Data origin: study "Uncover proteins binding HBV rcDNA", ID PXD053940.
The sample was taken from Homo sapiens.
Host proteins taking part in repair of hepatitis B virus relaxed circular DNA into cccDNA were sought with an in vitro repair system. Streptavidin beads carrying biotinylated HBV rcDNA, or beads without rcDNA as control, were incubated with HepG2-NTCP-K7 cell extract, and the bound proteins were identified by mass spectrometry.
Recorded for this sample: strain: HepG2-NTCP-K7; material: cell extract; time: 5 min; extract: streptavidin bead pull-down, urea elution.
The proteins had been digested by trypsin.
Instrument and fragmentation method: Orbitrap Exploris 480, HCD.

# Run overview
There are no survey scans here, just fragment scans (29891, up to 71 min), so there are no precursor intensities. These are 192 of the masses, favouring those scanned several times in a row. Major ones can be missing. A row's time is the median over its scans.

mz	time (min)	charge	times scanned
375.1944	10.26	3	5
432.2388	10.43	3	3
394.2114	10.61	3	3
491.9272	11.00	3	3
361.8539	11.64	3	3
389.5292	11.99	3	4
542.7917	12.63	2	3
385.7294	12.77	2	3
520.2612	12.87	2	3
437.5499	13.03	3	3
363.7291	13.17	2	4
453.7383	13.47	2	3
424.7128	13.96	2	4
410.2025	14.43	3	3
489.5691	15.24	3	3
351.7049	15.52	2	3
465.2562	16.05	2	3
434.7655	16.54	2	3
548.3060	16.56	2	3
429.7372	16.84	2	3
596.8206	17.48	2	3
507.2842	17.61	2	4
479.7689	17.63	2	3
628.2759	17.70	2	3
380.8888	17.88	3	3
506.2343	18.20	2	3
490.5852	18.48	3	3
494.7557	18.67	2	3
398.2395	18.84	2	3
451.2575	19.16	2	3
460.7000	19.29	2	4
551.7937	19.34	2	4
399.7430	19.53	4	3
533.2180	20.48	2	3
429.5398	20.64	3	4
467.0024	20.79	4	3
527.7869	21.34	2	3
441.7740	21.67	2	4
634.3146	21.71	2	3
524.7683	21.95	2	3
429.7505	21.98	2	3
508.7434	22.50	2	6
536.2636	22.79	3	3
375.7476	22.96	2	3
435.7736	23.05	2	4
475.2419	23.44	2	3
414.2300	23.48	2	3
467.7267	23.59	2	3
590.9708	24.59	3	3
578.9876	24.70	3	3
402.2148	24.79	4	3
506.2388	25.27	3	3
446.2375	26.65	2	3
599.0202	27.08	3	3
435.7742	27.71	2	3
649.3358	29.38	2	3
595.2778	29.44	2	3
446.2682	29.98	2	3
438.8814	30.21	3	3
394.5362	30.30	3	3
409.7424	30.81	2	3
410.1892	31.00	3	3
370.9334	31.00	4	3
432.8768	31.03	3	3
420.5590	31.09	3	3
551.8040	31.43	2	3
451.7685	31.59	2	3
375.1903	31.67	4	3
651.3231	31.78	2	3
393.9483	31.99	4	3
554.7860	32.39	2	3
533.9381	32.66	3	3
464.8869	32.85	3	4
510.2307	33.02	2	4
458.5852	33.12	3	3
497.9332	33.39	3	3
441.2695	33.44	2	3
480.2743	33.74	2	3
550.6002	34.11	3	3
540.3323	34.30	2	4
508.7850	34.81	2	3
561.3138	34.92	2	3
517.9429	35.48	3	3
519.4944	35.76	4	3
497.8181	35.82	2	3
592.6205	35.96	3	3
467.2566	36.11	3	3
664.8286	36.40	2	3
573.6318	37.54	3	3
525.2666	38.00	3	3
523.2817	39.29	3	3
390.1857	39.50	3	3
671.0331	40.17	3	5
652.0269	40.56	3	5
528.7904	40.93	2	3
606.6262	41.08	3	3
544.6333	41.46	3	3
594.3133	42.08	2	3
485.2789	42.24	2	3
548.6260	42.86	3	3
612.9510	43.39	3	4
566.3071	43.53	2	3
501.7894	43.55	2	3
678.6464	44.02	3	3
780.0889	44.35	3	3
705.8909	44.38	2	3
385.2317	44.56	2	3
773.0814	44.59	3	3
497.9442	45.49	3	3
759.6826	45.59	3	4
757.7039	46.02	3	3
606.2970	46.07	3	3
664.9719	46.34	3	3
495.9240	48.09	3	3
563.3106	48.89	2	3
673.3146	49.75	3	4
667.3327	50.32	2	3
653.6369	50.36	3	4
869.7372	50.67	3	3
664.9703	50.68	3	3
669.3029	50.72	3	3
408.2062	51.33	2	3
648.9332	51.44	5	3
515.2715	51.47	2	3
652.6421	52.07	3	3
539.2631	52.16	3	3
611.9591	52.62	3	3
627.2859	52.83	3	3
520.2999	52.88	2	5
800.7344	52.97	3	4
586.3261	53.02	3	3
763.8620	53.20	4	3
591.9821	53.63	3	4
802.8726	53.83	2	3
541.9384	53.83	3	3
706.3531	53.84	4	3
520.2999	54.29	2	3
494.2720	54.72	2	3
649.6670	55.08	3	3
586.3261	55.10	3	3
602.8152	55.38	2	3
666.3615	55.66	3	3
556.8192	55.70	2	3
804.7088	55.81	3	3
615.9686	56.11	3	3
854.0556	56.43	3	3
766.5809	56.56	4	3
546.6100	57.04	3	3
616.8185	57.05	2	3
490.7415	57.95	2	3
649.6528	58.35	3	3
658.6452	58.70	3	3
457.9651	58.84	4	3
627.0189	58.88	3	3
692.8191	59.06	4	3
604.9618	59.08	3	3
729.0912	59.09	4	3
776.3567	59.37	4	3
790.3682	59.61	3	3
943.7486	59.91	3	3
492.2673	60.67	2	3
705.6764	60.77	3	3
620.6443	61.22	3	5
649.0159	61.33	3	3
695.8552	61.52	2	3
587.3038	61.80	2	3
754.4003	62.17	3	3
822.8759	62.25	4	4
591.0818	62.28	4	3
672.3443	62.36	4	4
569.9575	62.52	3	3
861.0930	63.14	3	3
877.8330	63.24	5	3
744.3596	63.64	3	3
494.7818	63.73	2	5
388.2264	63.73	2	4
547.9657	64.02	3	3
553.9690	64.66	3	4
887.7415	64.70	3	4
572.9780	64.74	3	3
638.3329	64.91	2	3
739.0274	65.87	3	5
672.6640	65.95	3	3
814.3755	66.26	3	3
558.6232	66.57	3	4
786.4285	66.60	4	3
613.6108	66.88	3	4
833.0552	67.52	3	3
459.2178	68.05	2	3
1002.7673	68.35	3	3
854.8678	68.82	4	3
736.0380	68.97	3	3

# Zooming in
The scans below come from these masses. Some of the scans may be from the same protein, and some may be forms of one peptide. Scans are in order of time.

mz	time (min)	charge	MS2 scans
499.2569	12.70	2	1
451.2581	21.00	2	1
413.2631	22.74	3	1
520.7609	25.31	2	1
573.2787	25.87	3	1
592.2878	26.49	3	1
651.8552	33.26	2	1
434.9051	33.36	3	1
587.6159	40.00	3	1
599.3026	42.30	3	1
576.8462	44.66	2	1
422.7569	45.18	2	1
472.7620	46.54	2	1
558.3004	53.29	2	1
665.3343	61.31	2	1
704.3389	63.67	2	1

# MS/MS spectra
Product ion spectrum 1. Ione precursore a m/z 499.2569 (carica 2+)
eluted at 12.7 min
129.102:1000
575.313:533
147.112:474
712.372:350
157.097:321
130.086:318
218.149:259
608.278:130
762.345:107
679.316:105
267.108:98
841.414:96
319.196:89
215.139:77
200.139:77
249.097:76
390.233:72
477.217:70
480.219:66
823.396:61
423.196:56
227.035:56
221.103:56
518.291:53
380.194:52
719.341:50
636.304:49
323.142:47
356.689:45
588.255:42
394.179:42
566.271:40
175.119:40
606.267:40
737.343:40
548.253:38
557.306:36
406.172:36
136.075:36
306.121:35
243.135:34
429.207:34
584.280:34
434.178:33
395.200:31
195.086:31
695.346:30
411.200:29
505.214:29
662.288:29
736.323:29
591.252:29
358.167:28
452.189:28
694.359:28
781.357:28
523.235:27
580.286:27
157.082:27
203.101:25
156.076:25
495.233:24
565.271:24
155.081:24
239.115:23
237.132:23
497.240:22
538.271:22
Call: [Carbamyl]-LEHGQATAK
Estimated confidence: 90%
Source protein: Epiplakin (EPPK1, P58107)
Ions assigned: [(129.102, "a(1)"), (130.086, "y(1)-NH3"), (147.112, "y(1)"), (157.097, "b(1)"), (195.086, "HG internal"), (200.139, "y(2)-H2O"), (218.149, "y(2)"), (239.115, "EH-CO internal"), (249.097, "EH-H2O internal"), (267.108, "EH internal"), (319.196, "y(3)"), (356.689, "y(7) 2+"), (390.233, "y(4)"), (394.179, "HGQA internal"), (395.200, "a(3)"), (423.196, "b(3)"), (452.189, "EHGQ internal"), (480.219, "b(4)"), (518.291, "y(5)"), (557.306, "y(6)-H2O"), (575.313, "y(6)"), (580.286, "a(5)"), (591.252, "b(5)-NH3"), (608.278, "b(5)"), (662.288, "b(6)-NH3"), (679.316, "b(6)"), (694.359, "y(7)-H2O"), (695.346, "y(7)-NH3"), (712.372, "y(7)"), (762.345, "b(7)-H2O"), (823.396, "y(8)-H2O"), (841.414, "y(8)")]

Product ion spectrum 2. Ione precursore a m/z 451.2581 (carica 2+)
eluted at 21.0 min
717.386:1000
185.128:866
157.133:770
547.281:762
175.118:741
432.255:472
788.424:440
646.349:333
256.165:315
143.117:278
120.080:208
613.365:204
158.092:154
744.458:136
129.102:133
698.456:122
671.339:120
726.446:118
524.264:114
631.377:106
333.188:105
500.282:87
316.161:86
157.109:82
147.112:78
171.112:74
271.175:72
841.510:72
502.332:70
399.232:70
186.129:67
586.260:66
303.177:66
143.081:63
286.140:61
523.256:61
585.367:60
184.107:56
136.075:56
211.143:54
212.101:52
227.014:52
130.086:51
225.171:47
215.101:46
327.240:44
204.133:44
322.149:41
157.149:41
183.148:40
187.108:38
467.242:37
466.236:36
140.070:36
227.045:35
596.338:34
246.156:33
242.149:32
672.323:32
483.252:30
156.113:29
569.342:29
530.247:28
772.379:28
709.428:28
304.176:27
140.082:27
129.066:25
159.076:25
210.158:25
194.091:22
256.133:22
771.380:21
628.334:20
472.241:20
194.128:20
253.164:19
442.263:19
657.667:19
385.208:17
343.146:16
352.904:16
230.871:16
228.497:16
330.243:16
Call: LAAVDVSAR
Estimated confidence: 99%
Source protein: Epiplakin (EPPK1, P58107)
Ions assigned: [(143.081, "AA internal"), (143.117, "AV-CO internal"), (157.109, "y(1)-H2O"), (157.133, "a(2)"), (158.092, "y(1)-NH3"), (159.076, "SA internal"), (171.112, "AV internal"), (175.118, "y(1)"), (185.128, "b(2)"), (186.129, "b(2) isotope"), (187.108, "VS internal"), (215.101, "VD internal"), (242.149, "AAV internal"), (246.156, "y(2)"), (256.165, "b(3)"), (286.140, "AVD internal"), (316.161, "y(3)-NH3"), (333.188, "y(3)"), (385.208, "AVDV internal"), (432.255, "y(4)"), (547.281, "y(5)"), (628.334, "y(6)-H2O"), (646.349, "y(6)"), (717.386, "y(7)"), (788.424, "y(8)")]

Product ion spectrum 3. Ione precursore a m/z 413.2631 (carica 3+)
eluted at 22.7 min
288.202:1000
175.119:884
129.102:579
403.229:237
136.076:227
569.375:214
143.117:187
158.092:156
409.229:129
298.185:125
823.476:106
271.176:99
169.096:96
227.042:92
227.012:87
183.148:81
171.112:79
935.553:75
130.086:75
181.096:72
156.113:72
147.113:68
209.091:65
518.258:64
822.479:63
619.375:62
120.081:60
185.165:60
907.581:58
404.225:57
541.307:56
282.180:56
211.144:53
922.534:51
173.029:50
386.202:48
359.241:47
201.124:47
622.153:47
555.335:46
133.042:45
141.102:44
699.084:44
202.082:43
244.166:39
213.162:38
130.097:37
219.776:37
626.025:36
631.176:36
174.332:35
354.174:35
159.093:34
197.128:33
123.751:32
Call: KGLVDRPLALR
Estimated confidence: 99%
Source protein: Epiplakin (EPPK1, P58107)
Ions assigned: [(141.102, "b(3)-H2O 2+"), (143.117, "GL-CO internal"), (158.092, "y(1)-NH3"), (169.096, "b(2)-NH3"), (171.112, "GL internal"), (175.119, "y(1)"), (183.148, "PL-CO internal"), (211.144, "PL internal"), (271.176, "y(2)-NH3"), (282.180, "b(3)-NH3"), (288.202, "y(2)"), (359.241, "y(3)"), (569.375, "y(5)"), (823.476, "y(7)-NH3")]

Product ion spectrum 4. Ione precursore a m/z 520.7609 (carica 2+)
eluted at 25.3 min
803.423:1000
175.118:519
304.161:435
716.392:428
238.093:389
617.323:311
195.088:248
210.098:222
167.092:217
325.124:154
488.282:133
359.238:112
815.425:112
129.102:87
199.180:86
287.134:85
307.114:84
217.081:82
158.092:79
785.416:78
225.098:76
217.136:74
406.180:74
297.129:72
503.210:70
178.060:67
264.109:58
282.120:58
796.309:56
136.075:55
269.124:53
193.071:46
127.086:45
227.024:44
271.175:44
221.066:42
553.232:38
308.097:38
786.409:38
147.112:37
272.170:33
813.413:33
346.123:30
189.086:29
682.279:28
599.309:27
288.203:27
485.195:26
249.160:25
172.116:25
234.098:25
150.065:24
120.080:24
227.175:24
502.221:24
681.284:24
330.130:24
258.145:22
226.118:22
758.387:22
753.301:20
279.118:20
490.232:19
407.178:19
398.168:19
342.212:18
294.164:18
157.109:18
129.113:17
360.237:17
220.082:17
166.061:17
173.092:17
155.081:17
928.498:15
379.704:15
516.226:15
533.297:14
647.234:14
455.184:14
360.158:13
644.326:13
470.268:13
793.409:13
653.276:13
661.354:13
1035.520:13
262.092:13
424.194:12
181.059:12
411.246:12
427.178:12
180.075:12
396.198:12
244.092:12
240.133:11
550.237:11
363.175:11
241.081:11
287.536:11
Call: [Carbamyl]-GHSVEEALR
Estimated confidence: 85%
Other possibilities: another sequence or form (15%)
Source protein: Epiplakin (EPPK1, P58107)
Ions assigned: [(129.113, "immonium R"), (157.109, "y(1)-H2O"), (158.092, "y(1)-NH3"), (175.118, "y(1)"), (210.098, "a(2)"), (220.082, "b(2)-H2O"), (225.098, "HS internal"), (238.093, "b(2)"), (271.175, "y(2)-NH3"), (288.203, "y(2)"), (297.129, "a(3)"), (307.114, "b(3)-H2O"), (325.124, "b(3)"), (330.130, "EEA internal"), (342.212, "y(3)-NH3"), (359.238, "y(3)"), (396.198, "a(4)"), (406.180, "b(4)-H2O"), (424.194, "b(4)"), (470.268, "y(4)-H2O"), (488.282, "y(4)"), (553.232, "b(5)"), (599.309, "y(5)-H2O"), (617.323, "y(5)"), (682.279, "b(6)"), (716.392, "y(6)"), (785.416, "y(7)-H2O"), (803.423, "y(7)")]

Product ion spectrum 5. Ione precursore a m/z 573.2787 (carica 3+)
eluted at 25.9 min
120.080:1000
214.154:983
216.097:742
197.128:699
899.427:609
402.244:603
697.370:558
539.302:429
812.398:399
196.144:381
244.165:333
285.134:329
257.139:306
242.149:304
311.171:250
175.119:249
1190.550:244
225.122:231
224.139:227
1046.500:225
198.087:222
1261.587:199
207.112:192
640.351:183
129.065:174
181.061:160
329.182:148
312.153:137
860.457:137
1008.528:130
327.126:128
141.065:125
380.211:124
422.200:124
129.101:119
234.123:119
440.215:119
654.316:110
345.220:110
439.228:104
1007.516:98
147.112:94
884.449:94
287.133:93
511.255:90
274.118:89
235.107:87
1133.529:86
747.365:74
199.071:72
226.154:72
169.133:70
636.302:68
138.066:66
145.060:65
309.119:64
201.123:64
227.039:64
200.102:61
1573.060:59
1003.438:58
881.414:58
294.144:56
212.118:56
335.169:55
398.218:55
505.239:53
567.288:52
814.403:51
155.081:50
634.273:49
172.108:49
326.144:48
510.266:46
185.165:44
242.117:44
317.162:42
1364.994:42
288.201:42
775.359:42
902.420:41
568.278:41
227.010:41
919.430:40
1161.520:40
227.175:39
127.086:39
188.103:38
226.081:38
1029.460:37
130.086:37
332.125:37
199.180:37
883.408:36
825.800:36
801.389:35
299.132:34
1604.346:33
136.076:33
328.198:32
Call: QLSQAGSFSDGTHGGLR
Estimated confidence: 99%
Source protein: Epiplakin (EPPK1, P58107)
Ions assigned: [(120.080, "immonium F"), (129.065, "AG internal"), (145.060, "GS internal"), (172.108, "QA-CO internal"), (175.119, "y(1)"), (188.103, "SQ-CO internal"), (198.087, "SQ-H2O internal"), (200.102, "QA internal"), (201.123, "LS internal"), (207.112, "SF-CO internal"), (214.154, "a(2)"), (216.097, "SQ internal"), (224.139, "b(2)-H2O"), (225.122, "b(2)-NH3"), (235.107, "SF internal"), (242.149, "b(2)"), (287.133, "SQA internal"), (288.201, "y(2)"), (311.171, "b(3)-H2O"), (312.153, "b(3)-NH3"), (328.198, "y(3)-NH3"), (329.182, "b(3)"), (345.220, "y(3)"), (402.244, "y(4)"), (439.228, "b(4)-H2O"), (440.215, "b(4)-NH3"), (510.266, "b(5)-H2O"), (511.255, "b(5)-NH3"), (539.302, "y(5)"), (567.288, "b(6)-H2O"), (640.351, "y(6)"), (654.316, "b(7)-H2O"), (697.370, "y(7)"), (801.389, "b(8)-H2O"), (812.398, "y(8)"), (881.414, "y(9)-H2O"), (899.427, "y(9)"), (1003.438, "b(10)-H2O"), (1029.460, "y(10)-NH3"), (1046.500, "y(10)"), (1133.529, "y(11)"), (1161.520, "b(12)-H2O"), (1190.550, "y(12)"), (1261.587, "y(13)")]

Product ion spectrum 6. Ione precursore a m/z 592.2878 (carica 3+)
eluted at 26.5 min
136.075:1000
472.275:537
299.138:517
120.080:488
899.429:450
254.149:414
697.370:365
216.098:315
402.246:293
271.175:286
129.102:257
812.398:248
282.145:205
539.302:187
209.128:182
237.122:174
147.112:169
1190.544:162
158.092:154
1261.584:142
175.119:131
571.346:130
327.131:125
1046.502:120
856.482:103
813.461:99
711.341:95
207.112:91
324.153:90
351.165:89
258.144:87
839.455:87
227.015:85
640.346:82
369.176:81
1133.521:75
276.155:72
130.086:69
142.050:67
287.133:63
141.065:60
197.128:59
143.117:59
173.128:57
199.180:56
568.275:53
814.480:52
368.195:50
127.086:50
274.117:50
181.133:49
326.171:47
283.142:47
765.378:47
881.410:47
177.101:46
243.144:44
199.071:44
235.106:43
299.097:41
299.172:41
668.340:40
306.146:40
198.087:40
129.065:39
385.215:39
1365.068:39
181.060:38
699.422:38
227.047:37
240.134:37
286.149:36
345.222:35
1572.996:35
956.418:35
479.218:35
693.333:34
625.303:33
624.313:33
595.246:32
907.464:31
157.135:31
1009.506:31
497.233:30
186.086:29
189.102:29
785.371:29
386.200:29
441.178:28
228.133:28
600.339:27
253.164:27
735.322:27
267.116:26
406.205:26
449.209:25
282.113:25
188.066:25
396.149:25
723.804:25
Against scan 5, this peptide measures about 57.03 Da heavier. The peaks in common include scan 5's y(6), y(7), y(8), y(9), y(10), y(11), y(12) and y(13). Moved by the same mass: that scan's b(2) to 299.172, b(3) to 386.200.
Call: [Carbamidomethyl]-QLSQAGSFSDGTHGGLR
Estimated confidence: 75%
Other possibilities: another sequence or form (25%)
Source protein: Epiplakin (EPPK1, P58107), if the peptide is right
Ions assigned: [(120.080, "immonium F"), (158.092, "a(1)"), (175.119, "y(1)"), (186.086, "b(1)"), (198.087, "AGS-H2O internal"), (216.098, "AGS internal"), (228.133, "GGL internal"), (271.175, "a(2)"), (282.145, "b(2)-NH3"), (287.133, "SQA internal"), (299.172, "b(2)"), (345.222, "y(3)"), (368.195, "b(3)-H2O"), (369.176, "b(3)-NH3"), (385.215, "y(4)-NH3"), (386.200, "b(3)"), (402.246, "y(4)"), (497.233, "b(4)-NH3"), (539.302, "y(5)"), (568.275, "b(5)-NH3"), (624.313, "b(6)-H2O"), (640.346, "y(6)"), (697.370, "y(7)"), (711.341, "b(7)-H2O"), (735.322, "b(15)-H2O 2+"), (812.398, "y(8)"), (881.410, "y(9)-H2O"), (899.429, "y(9)"), (1046.502, "y(10)"), (1133.521, "y(11)"), (1190.544, "y(12)"), (1261.584, "y(13)")]

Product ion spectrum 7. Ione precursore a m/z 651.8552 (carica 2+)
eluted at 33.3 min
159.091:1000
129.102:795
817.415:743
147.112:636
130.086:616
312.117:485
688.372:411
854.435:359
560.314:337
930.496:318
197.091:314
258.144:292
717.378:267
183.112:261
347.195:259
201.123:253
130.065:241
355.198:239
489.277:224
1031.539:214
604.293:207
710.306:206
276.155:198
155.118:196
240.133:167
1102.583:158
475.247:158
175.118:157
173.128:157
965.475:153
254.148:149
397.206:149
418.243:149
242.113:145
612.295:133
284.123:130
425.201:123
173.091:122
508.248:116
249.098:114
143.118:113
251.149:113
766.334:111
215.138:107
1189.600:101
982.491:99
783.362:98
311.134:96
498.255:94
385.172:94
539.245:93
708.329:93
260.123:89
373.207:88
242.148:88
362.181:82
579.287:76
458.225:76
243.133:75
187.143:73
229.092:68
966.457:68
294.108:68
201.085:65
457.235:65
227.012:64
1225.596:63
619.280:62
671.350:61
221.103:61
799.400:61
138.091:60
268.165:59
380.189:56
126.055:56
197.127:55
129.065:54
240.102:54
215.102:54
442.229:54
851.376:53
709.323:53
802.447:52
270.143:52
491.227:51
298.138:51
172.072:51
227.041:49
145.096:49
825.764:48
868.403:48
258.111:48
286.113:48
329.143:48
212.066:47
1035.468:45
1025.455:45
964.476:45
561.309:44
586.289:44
Call: LSATLEQAAATAR
Estimated confidence: 99%
Source protein: Epiplakin (EPPK1, P58107)
Ions assigned: [(173.128, "a(2)"), (175.118, "y(1)"), (183.112, "b(2)-H2O"), (201.123, "b(2)"), (242.113, "SAT-H2O internal"), (254.148, "b(3)-H2O"), (260.123, "SAT internal"), (311.134, "EQA-H2O internal"), (329.143, "EQA internal"), (355.198, "b(4)-H2O"), (373.207, "b(4)"), (418.243, "y(4)"), (442.229, "LEQA internal"), (457.235, "y(9)-NH3 2+"), (489.277, "y(5)"), (560.314, "y(6)"), (671.350, "y(7)-NH3"), (688.372, "y(7)"), (799.400, "y(8)-H2O"), (817.415, "y(8)"), (930.496, "y(9)"), (1031.539, "y(10)"), (1102.583, "y(11)")]

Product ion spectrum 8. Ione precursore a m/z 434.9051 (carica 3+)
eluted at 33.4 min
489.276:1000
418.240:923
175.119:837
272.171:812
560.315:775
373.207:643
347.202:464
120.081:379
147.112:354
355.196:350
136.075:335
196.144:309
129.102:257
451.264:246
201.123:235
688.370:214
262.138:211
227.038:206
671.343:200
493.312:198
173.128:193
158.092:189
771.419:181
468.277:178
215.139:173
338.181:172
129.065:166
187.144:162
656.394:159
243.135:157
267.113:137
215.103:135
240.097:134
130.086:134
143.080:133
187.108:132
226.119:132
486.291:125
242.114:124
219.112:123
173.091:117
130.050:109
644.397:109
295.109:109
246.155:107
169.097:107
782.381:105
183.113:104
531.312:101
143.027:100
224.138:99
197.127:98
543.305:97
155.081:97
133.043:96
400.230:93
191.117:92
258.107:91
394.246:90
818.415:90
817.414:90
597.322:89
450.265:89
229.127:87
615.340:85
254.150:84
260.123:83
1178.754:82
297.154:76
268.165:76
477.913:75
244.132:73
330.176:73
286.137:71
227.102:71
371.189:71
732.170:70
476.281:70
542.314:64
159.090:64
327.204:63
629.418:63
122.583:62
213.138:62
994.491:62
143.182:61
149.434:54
Same neutral mass as scan 7, at another charge and at about the same time. The peaks in common include that scan's b(2), b(4), y(1), y(4), y(5), y(6), y(7) and y(8).
Call: LSATLEQAAATAR
Estimated confidence: 99%
Source protein: Epiplakin (EPPK1, P58107)
Ions assigned: [(143.080, "AA internal"), (155.081, "AT-H2O internal"), (158.092, "y(1)-NH3"), (173.091, "AT internal"), (173.128, "a(2)"), (175.119, "y(1)"), (183.113, "b(2)-H2O"), (187.144, "TL-CO internal"), (197.127, "TL-H2O internal"), (201.123, "b(2)"), (215.139, "TL internal"), (229.127, "y(2)-NH3"), (240.097, "EQ-H2O internal"), (242.114, "SAT-H2O internal"), (243.135, "LE internal"), (246.155, "y(2)"), (254.150, "b(3)-H2O"), (258.107, "EQ internal"), (260.123, "SAT internal"), (330.176, "y(3)-NH3"), (347.202, "y(3)"), (355.196, "b(4)-H2O"), (371.189, "LEQ internal"), (373.207, "b(4)"), (400.230, "y(4)-H2O"), (418.240, "y(4)"), (468.277, "b(5)-H2O"), (486.291, "b(5)"), (489.276, "y(5)"), (560.315, "y(6)"), (597.322, "b(6)-H2O"), (671.343, "y(7)-NH3"), (688.370, "y(7)"), (817.414, "y(8)"), (818.415, "y(8) isotope")]

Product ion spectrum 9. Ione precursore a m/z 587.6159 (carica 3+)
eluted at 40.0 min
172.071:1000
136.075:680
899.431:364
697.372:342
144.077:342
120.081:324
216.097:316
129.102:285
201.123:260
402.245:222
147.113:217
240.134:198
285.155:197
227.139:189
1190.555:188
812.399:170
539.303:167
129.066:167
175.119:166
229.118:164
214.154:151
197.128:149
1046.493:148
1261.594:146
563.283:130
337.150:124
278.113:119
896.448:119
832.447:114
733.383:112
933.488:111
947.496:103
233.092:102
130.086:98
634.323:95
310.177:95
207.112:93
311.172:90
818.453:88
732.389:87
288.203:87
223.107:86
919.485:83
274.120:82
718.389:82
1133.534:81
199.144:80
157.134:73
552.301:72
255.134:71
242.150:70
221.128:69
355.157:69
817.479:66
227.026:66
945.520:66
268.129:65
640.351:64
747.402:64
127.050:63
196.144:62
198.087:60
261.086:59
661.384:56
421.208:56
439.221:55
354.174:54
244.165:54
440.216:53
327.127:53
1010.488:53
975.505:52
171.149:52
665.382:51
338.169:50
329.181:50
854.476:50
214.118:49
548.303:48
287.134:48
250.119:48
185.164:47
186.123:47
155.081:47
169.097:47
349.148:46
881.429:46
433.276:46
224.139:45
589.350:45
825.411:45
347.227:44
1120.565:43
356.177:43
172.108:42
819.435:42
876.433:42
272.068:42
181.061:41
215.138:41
Against scan 5, this peptide measures about 43.01 Da heavier. The peaks in common include scan 5's y(6), y(7), y(8), y(9), y(10), y(11), y(12) and y(13). Shifted by that mass: that scan's b(2) to 285.155.
Call: [Carbamyl]-QLSQAGSFSDGTHGGLR
Estimated confidence: 85%
Other possibilities: another sequence or form (15%)
Source protein: Epiplakin (EPPK1, P58107)
Ions assigned: [(120.081, "immonium F"), (144.077, "a(1)"), (172.071, "b(1)"), (175.119, "y(1)"), (198.087, "AGS-H2O internal"), (216.097, "AGS internal"), (268.129, "b(2)-NH3"), (285.155, "b(2)"), (287.134, "SQA internal"), (288.203, "y(2)"), (311.172, "LSQ-H2O internal"), (329.181, "LSQ internal"), (354.174, "b(3)-H2O"), (355.157, "b(3)-NH3"), (402.245, "y(4)"), (539.303, "y(5)"), (640.351, "y(6)"), (697.372, "y(7)"), (812.399, "y(8)"), (881.429, "y(9)-H2O"), (899.431, "y(9)"), (1046.493, "y(10)"), (1133.534, "y(11)"), (1190.555, "y(12)"), (1261.594, "y(13)")]

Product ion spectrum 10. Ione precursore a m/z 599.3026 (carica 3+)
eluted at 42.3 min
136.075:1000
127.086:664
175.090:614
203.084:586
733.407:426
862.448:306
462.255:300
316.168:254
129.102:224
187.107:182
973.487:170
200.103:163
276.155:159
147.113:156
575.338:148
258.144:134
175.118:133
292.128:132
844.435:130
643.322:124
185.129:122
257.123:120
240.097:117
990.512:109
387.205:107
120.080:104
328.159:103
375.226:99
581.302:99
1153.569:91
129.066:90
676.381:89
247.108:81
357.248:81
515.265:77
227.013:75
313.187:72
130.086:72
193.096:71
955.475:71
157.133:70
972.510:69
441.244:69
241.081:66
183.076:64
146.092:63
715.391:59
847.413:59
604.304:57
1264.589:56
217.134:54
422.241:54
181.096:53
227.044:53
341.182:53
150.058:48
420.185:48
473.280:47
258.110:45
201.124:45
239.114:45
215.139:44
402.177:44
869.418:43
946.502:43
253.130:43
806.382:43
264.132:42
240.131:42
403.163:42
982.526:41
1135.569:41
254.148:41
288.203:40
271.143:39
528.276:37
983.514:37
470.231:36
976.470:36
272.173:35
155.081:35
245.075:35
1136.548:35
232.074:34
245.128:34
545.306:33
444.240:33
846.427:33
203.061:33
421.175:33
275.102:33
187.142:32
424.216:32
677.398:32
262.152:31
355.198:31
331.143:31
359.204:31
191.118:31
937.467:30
Call: AMLAQQYQEGTLSVEK
Estimated confidence: 99%
Source protein: Epiplakin (EPPK1, P58107)
Ions assigned: [(129.102, "y(1)-H2O"), (130.086, "y(1)-NH3"), (136.075, "immonium Y"), (147.113, "y(1)"), (157.133, "LA-CO internal"), (175.090, "a(2)"), (185.129, "LA internal"), (187.107, "SV internal"), (187.142, "TL-CO internal"), (200.103, "AQ internal"), (201.124, "LS internal"), (203.084, "b(2)"), (215.139, "TL internal"), (240.097, "QE-H2O internal"), (257.123, "QQ internal"), (258.110, "QE internal"), (258.144, "y(2)-H2O"), (264.132, "QY-CO internal"), (276.155, "y(2)"), (292.128, "QY internal"), (313.187, "LAQ internal"), (316.168, "b(3)"), (328.159, "AQQ internal"), (375.226, "y(3)"), (387.205, "b(4)"), (420.185, "QQY internal"), (441.244, "LAQQ internal"), (444.240, "y(4)-H2O"), (462.255, "y(4)"), (515.265, "b(5)"), (575.338, "y(5)"), (643.322, "b(6)"), (676.381, "y(6)"), (715.391, "y(7)-H2O"), (733.407, "y(7)"), (806.382, "b(7)"), (844.435, "y(8)-H2O"), (862.448, "y(8)"), (973.487, "y(9)-NH3"), (990.512, "y(9)"), (1135.569, "y(10)-H2O"), (1136.548, "y(10)-NH3"), (1153.569, "y(10)")]

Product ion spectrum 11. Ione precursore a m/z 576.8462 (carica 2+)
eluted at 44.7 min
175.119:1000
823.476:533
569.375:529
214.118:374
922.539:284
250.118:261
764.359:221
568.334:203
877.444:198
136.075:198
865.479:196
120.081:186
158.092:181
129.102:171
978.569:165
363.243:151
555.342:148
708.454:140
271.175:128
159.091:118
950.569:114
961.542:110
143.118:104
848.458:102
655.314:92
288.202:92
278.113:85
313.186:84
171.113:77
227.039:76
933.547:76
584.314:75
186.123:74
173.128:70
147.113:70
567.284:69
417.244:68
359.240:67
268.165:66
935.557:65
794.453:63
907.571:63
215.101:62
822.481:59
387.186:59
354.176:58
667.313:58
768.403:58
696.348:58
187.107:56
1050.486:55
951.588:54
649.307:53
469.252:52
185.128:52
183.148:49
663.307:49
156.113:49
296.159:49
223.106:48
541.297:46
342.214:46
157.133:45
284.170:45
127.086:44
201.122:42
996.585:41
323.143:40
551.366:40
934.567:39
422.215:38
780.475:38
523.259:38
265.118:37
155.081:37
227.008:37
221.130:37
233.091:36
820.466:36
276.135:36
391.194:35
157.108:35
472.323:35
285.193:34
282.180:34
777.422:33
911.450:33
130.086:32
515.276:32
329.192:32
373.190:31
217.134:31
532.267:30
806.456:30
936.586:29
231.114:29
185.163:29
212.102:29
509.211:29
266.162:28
Compared with scan 3, the neutral mass is about 85.09 Da lighter. The peaks in common include that scan's y(1), y(2), y(3) and y(5).
Call: [Carbamyl]-GLVDRPLALR
Estimated confidence: 90%
Source protein: Epiplakin (EPPK1, P58107)
Ions assigned: [(157.108, "y(1)-H2O"), (157.133, "LA-CO internal"), (158.092, "y(1)-NH3"), (175.119, "y(1)"), (185.128, "LA internal"), (186.123, "a(2)"), (187.107, "VD-CO internal"), (214.118, "b(2)"), (215.101, "VD internal"), (271.175, "y(2)-NH3"), (282.180, "PLA internal"), (285.193, "y(5) 2+"), (288.202, "y(2)"), (313.186, "b(3)"), (342.214, "y(3)-NH3"), (359.240, "y(3)"), (363.243, "y(6) 2+"), (472.323, "y(4)"), (567.284, "b(5)-NH3"), (568.334, "precursor-NH3 2+"), (569.375, "y(5)"), (584.314, "b(5)"), (708.454, "y(6)-NH3"), (777.422, "b(7)-NH3"), (794.453, "b(7)"), (823.476, "y(7)-NH3"), (848.458, "b(8)-NH3"), (865.479, "b(8)"), (922.539, "y(8)-NH3"), (961.542, "b(9)-NH3"), (978.569, "b(9)")]

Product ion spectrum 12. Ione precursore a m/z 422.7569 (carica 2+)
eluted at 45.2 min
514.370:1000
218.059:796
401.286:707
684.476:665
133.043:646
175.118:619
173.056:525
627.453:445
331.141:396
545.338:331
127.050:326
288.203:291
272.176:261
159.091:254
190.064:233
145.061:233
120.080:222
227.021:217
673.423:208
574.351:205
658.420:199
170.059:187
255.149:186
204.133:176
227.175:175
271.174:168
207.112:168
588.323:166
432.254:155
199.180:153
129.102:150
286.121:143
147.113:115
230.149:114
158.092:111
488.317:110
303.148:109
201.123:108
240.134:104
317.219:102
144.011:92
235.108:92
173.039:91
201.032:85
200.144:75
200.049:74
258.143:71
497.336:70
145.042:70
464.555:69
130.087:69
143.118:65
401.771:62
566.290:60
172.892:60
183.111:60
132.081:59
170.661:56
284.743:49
Call: C[Carbamidomethyl]GLLLLR
Estimated confidence: 99%
Source protein: Integrator complex subunit 5 (INTS5, Q6P9B9)
Ions assigned: [(133.043, "a(1)"), (158.092, "y(1)-NH3"), (175.118, "y(1)"), (190.064, "a(2)"), (199.180, "LL-CO internal"), (200.049, "b(2)-H2O"), (218.059, "b(2)"), (227.175, "LL internal"), (271.174, "y(2)-NH3"), (288.203, "y(2)"), (303.148, "a(3)"), (331.141, "b(3)"), (401.286, "y(3)"), (514.370, "y(4)"), (627.453, "y(5)"), (684.476, "y(6)")]

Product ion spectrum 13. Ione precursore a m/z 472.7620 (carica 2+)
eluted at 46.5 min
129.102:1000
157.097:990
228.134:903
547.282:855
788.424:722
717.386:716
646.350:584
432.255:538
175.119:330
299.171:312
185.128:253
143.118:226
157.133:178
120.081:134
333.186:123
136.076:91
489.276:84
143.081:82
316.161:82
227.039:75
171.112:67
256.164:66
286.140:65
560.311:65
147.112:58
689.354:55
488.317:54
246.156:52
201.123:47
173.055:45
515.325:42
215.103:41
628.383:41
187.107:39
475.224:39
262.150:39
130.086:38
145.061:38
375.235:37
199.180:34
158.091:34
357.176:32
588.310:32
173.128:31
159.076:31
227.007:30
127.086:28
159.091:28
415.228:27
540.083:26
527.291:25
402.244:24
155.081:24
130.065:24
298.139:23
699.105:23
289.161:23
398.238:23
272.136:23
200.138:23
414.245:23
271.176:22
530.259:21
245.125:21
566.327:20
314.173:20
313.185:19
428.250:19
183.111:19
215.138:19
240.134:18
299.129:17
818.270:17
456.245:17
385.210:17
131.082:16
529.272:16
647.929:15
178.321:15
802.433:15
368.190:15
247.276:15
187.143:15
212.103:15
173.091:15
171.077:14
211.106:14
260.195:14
Against scan 2, the neutral mass is about 43.01 Da heavier. The peaks in common include that scan's y(1), y(2), y(3), y(4), y(5), y(6), y(7) and y(8). Shifted by that mass: that scan's b(2) to 228.134, b(3) to 299.171.
Call: [Carbamyl]-LAAVDVSAR
Estimated confidence: 90%
Source protein: Epiplakin (EPPK1, P58107)
Ions assigned: [(129.102, "a(1)"), (131.082, "SA-CO internal"), (143.081, "AA internal"), (143.118, "AV-CO internal"), (157.097, "b(1)"), (158.091, "y(1)-NH3"), (159.076, "SA internal"), (171.112, "AV internal"), (175.119, "y(1)"), (187.107, "VS internal"), (200.138, "a(2)"), (215.103, "VD internal"), (228.134, "b(2)"), (246.156, "y(2)"), (271.176, "a(3)"), (286.140, "AVD internal"), (299.171, "b(3)"), (314.173, "VDV internal"), (316.161, "y(3)-NH3"), (333.186, "y(3)"), (357.176, "AAVD internal"), (385.210, "AVDV internal"), (398.238, "b(4)"), (414.245, "y(4)-H2O"), (415.228, "y(4)-NH3"), (432.255, "y(4)"), (529.272, "y(5)-H2O"), (530.259, "y(5)-NH3"), (547.282, "y(5)"), (646.350, "y(6)"), (717.386, "y(7)"), (788.424, "y(8)")]

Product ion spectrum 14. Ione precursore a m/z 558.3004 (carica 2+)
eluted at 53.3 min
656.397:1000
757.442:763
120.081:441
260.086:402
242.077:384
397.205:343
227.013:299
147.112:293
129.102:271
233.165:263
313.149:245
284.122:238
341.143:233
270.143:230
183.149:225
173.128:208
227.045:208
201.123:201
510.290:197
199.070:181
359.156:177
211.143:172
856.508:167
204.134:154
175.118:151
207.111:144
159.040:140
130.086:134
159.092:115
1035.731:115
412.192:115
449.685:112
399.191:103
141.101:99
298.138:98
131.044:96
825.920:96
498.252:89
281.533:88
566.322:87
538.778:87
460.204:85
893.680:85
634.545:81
Call: [Carbamyl]-DTVTPGELLK
Estimated confidence: 85%
Other possibilities: another sequence or form (15%)
Source protein: Epiplakin (EPPK1, P58107)
Ions assigned: [(129.102, "y(1)-H2O"), (130.086, "y(1)-NH3"), (131.044, "a(1)"), (147.112, "y(1)"), (159.040, "b(1)"), (173.128, "TV-CO internal"), (201.123, "TV internal"), (242.077, "b(2)-H2O"), (260.086, "b(2)"), (284.122, "PGE internal"), (341.143, "b(3)-H2O"), (359.156, "b(3)"), (397.205, "PGEL internal"), (460.204, "b(4)"), (510.290, "PGELL internal"), (656.397, "y(6)"), (757.442, "y(7)"), (856.508, "y(8)")]

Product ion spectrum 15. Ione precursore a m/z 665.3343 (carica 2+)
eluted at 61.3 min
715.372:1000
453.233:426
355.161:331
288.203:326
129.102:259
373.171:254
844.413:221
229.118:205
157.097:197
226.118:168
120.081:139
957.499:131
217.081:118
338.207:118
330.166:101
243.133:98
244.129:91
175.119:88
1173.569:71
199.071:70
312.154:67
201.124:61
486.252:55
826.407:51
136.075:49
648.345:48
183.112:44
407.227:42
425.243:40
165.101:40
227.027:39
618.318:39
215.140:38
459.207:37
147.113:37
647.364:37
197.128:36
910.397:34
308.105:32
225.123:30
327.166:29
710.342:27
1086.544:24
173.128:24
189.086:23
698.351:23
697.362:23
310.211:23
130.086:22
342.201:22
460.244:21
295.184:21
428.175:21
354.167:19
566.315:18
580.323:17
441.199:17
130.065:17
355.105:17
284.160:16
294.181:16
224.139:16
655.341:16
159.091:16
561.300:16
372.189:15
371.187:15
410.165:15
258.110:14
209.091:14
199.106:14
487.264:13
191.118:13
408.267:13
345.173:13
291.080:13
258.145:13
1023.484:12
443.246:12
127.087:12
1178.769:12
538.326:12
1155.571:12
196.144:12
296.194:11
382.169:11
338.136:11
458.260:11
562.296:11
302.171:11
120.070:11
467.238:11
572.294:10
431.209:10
Call: [Carbamyl]-LSELEPGTGDLR
Estimated confidence: 90%
Source protein: Epiplakin (EPPK1, P58107)
Ions assigned: [(129.102, "a(1)"), (157.097, "b(1)"), (175.119, "y(1)"), (189.086, "SE-CO internal"), (199.071, "SE-H2O internal"), (201.124, "DL-CO internal"), (215.140, "EL-CO internal"), (217.081, "SE internal"), (225.123, "EL-H2O internal"), (226.118, "b(2)-H2O"), (229.118, "DL internal"), (243.133, "EL internal"), (244.129, "b(2)"), (288.203, "y(2)"), (312.154, "SEL-H2O internal"), (330.166, "SEL internal"), (345.173, "a(3)"), (355.161, "b(3)-H2O"), (373.171, "b(3)"), (428.175, "PGTGD internal"), (458.260, "a(4)"), (459.207, "SELE internal"), (460.244, "y(4)"), (486.252, "b(4)"), (561.300, "y(5)"), (618.318, "y(6)"), (697.362, "y(7)-H2O"), (698.351, "y(7)-NH3"), (715.372, "y(7)"), (826.407, "y(8)-H2O"), (844.413, "y(8)"), (957.499, "y(9)"), (1086.544, "y(10)"), (1173.569, "y(11)")]

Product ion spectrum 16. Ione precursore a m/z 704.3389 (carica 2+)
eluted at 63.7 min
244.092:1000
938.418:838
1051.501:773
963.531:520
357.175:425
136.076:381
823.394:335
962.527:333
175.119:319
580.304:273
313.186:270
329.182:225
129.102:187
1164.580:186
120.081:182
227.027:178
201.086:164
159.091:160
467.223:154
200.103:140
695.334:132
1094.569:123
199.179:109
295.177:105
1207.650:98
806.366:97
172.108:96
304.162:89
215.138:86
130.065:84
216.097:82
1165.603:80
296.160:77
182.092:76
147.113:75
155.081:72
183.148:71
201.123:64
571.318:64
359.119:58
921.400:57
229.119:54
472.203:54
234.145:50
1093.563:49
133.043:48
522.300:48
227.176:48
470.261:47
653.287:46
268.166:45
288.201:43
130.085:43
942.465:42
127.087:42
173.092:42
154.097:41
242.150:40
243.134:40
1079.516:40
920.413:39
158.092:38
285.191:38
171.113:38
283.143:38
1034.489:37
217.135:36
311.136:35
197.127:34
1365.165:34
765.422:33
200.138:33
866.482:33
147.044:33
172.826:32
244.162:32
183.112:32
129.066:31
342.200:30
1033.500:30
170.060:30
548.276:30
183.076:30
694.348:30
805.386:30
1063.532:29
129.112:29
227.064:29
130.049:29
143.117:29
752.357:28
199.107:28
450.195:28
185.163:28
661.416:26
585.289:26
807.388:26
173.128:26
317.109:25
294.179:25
Call: [Carbamyl]-AEIIDQDLYER
Estimated confidence: 85%
Other possibilities: another sequence or form (15%)
Source protein: Epiplakin (EPPK1, P58107)
Ions assigned: [(129.112, "immonium R"), (136.076, "immonium Y"), (158.092, "y(1)-NH3"), (175.119, "y(1)"), (199.179, "II-CO internal"), (201.123, "ID-CO internal"), (215.138, "EI-CO internal"), (216.097, "a(2)"), (227.176, "II internal"), (229.119, "ID internal"), (243.134, "EI internal"), (244.092, "b(2)"), (304.162, "y(2)"), (329.182, "a(3)"), (342.200, "IID internal"), (357.175, "b(3)"), (359.119, "DQD internal"), (450.195, "y(3)-NH3"), (467.223, "y(3)"), (470.261, "b(4)"), (472.203, "IDQD internal"), (580.304, "y(4)"), (585.289, "b(5)"), (695.334, "y(5)"), (805.386, "y(6)-H2O"), (806.366, "y(6)-NH3"), (823.394, "y(6)"), (920.413, "y(7)-H2O"), (921.400, "y(7)-NH3"), (938.418, "y(7)"), (1033.500, "y(8)-H2O"), (1034.489, "y(8)-NH3"), (1051.501, "y(8)"), (1164.580, "y(9)")]

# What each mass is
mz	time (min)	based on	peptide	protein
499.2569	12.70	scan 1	[Carbamyl]-LEHGQATAK	EPPK1
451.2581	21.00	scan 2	LAAVDVSAR	EPPK1
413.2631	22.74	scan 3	KGLVDRPLALR	EPPK1
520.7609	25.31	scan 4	[Carbamyl]-GHSVEEALR	EPPK1
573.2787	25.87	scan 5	QLSQAGSFSDGTHGGLR	EPPK1
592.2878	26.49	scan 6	[Carbamidomethyl]-QLSQAGSFSDGTHGGLR (uncertain)	EPPK1, if the peptide is right
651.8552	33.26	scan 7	LSATLEQAAATAR	EPPK1
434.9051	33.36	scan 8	LSATLEQAAATAR	EPPK1
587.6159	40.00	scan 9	[Carbamyl]-QLSQAGSFSDGTHGGLR	EPPK1
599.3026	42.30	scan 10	AMLAQQYQEGTLSVEK	EPPK1
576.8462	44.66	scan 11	[Carbamyl]-GLVDRPLALR	EPPK1
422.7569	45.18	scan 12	C[Carbamidomethyl]GLLLLR	INTS5
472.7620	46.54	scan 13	[Carbamyl]-LAAVDVSAR	EPPK1
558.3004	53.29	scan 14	[Carbamyl]-DTVTPGELLK	EPPK1
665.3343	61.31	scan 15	[Carbamyl]-LSELEPGTGDLR	EPPK1
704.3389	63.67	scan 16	[Carbamyl]-AEIIDQDLYER	EPPK1

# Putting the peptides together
- Scans 1, 2, 3, 4, 5, 7, 8, 9, 10, 11, 13, 14, 15 and 16: 11 peptides of Epiplakin (EPPK1, P58107). These scans cover residues 188-199, 266-274, 383-393, 431-447, 525-540, 545-557, 565-594 and 661-669 of its 5088 residues. Scan 6 may belong here too.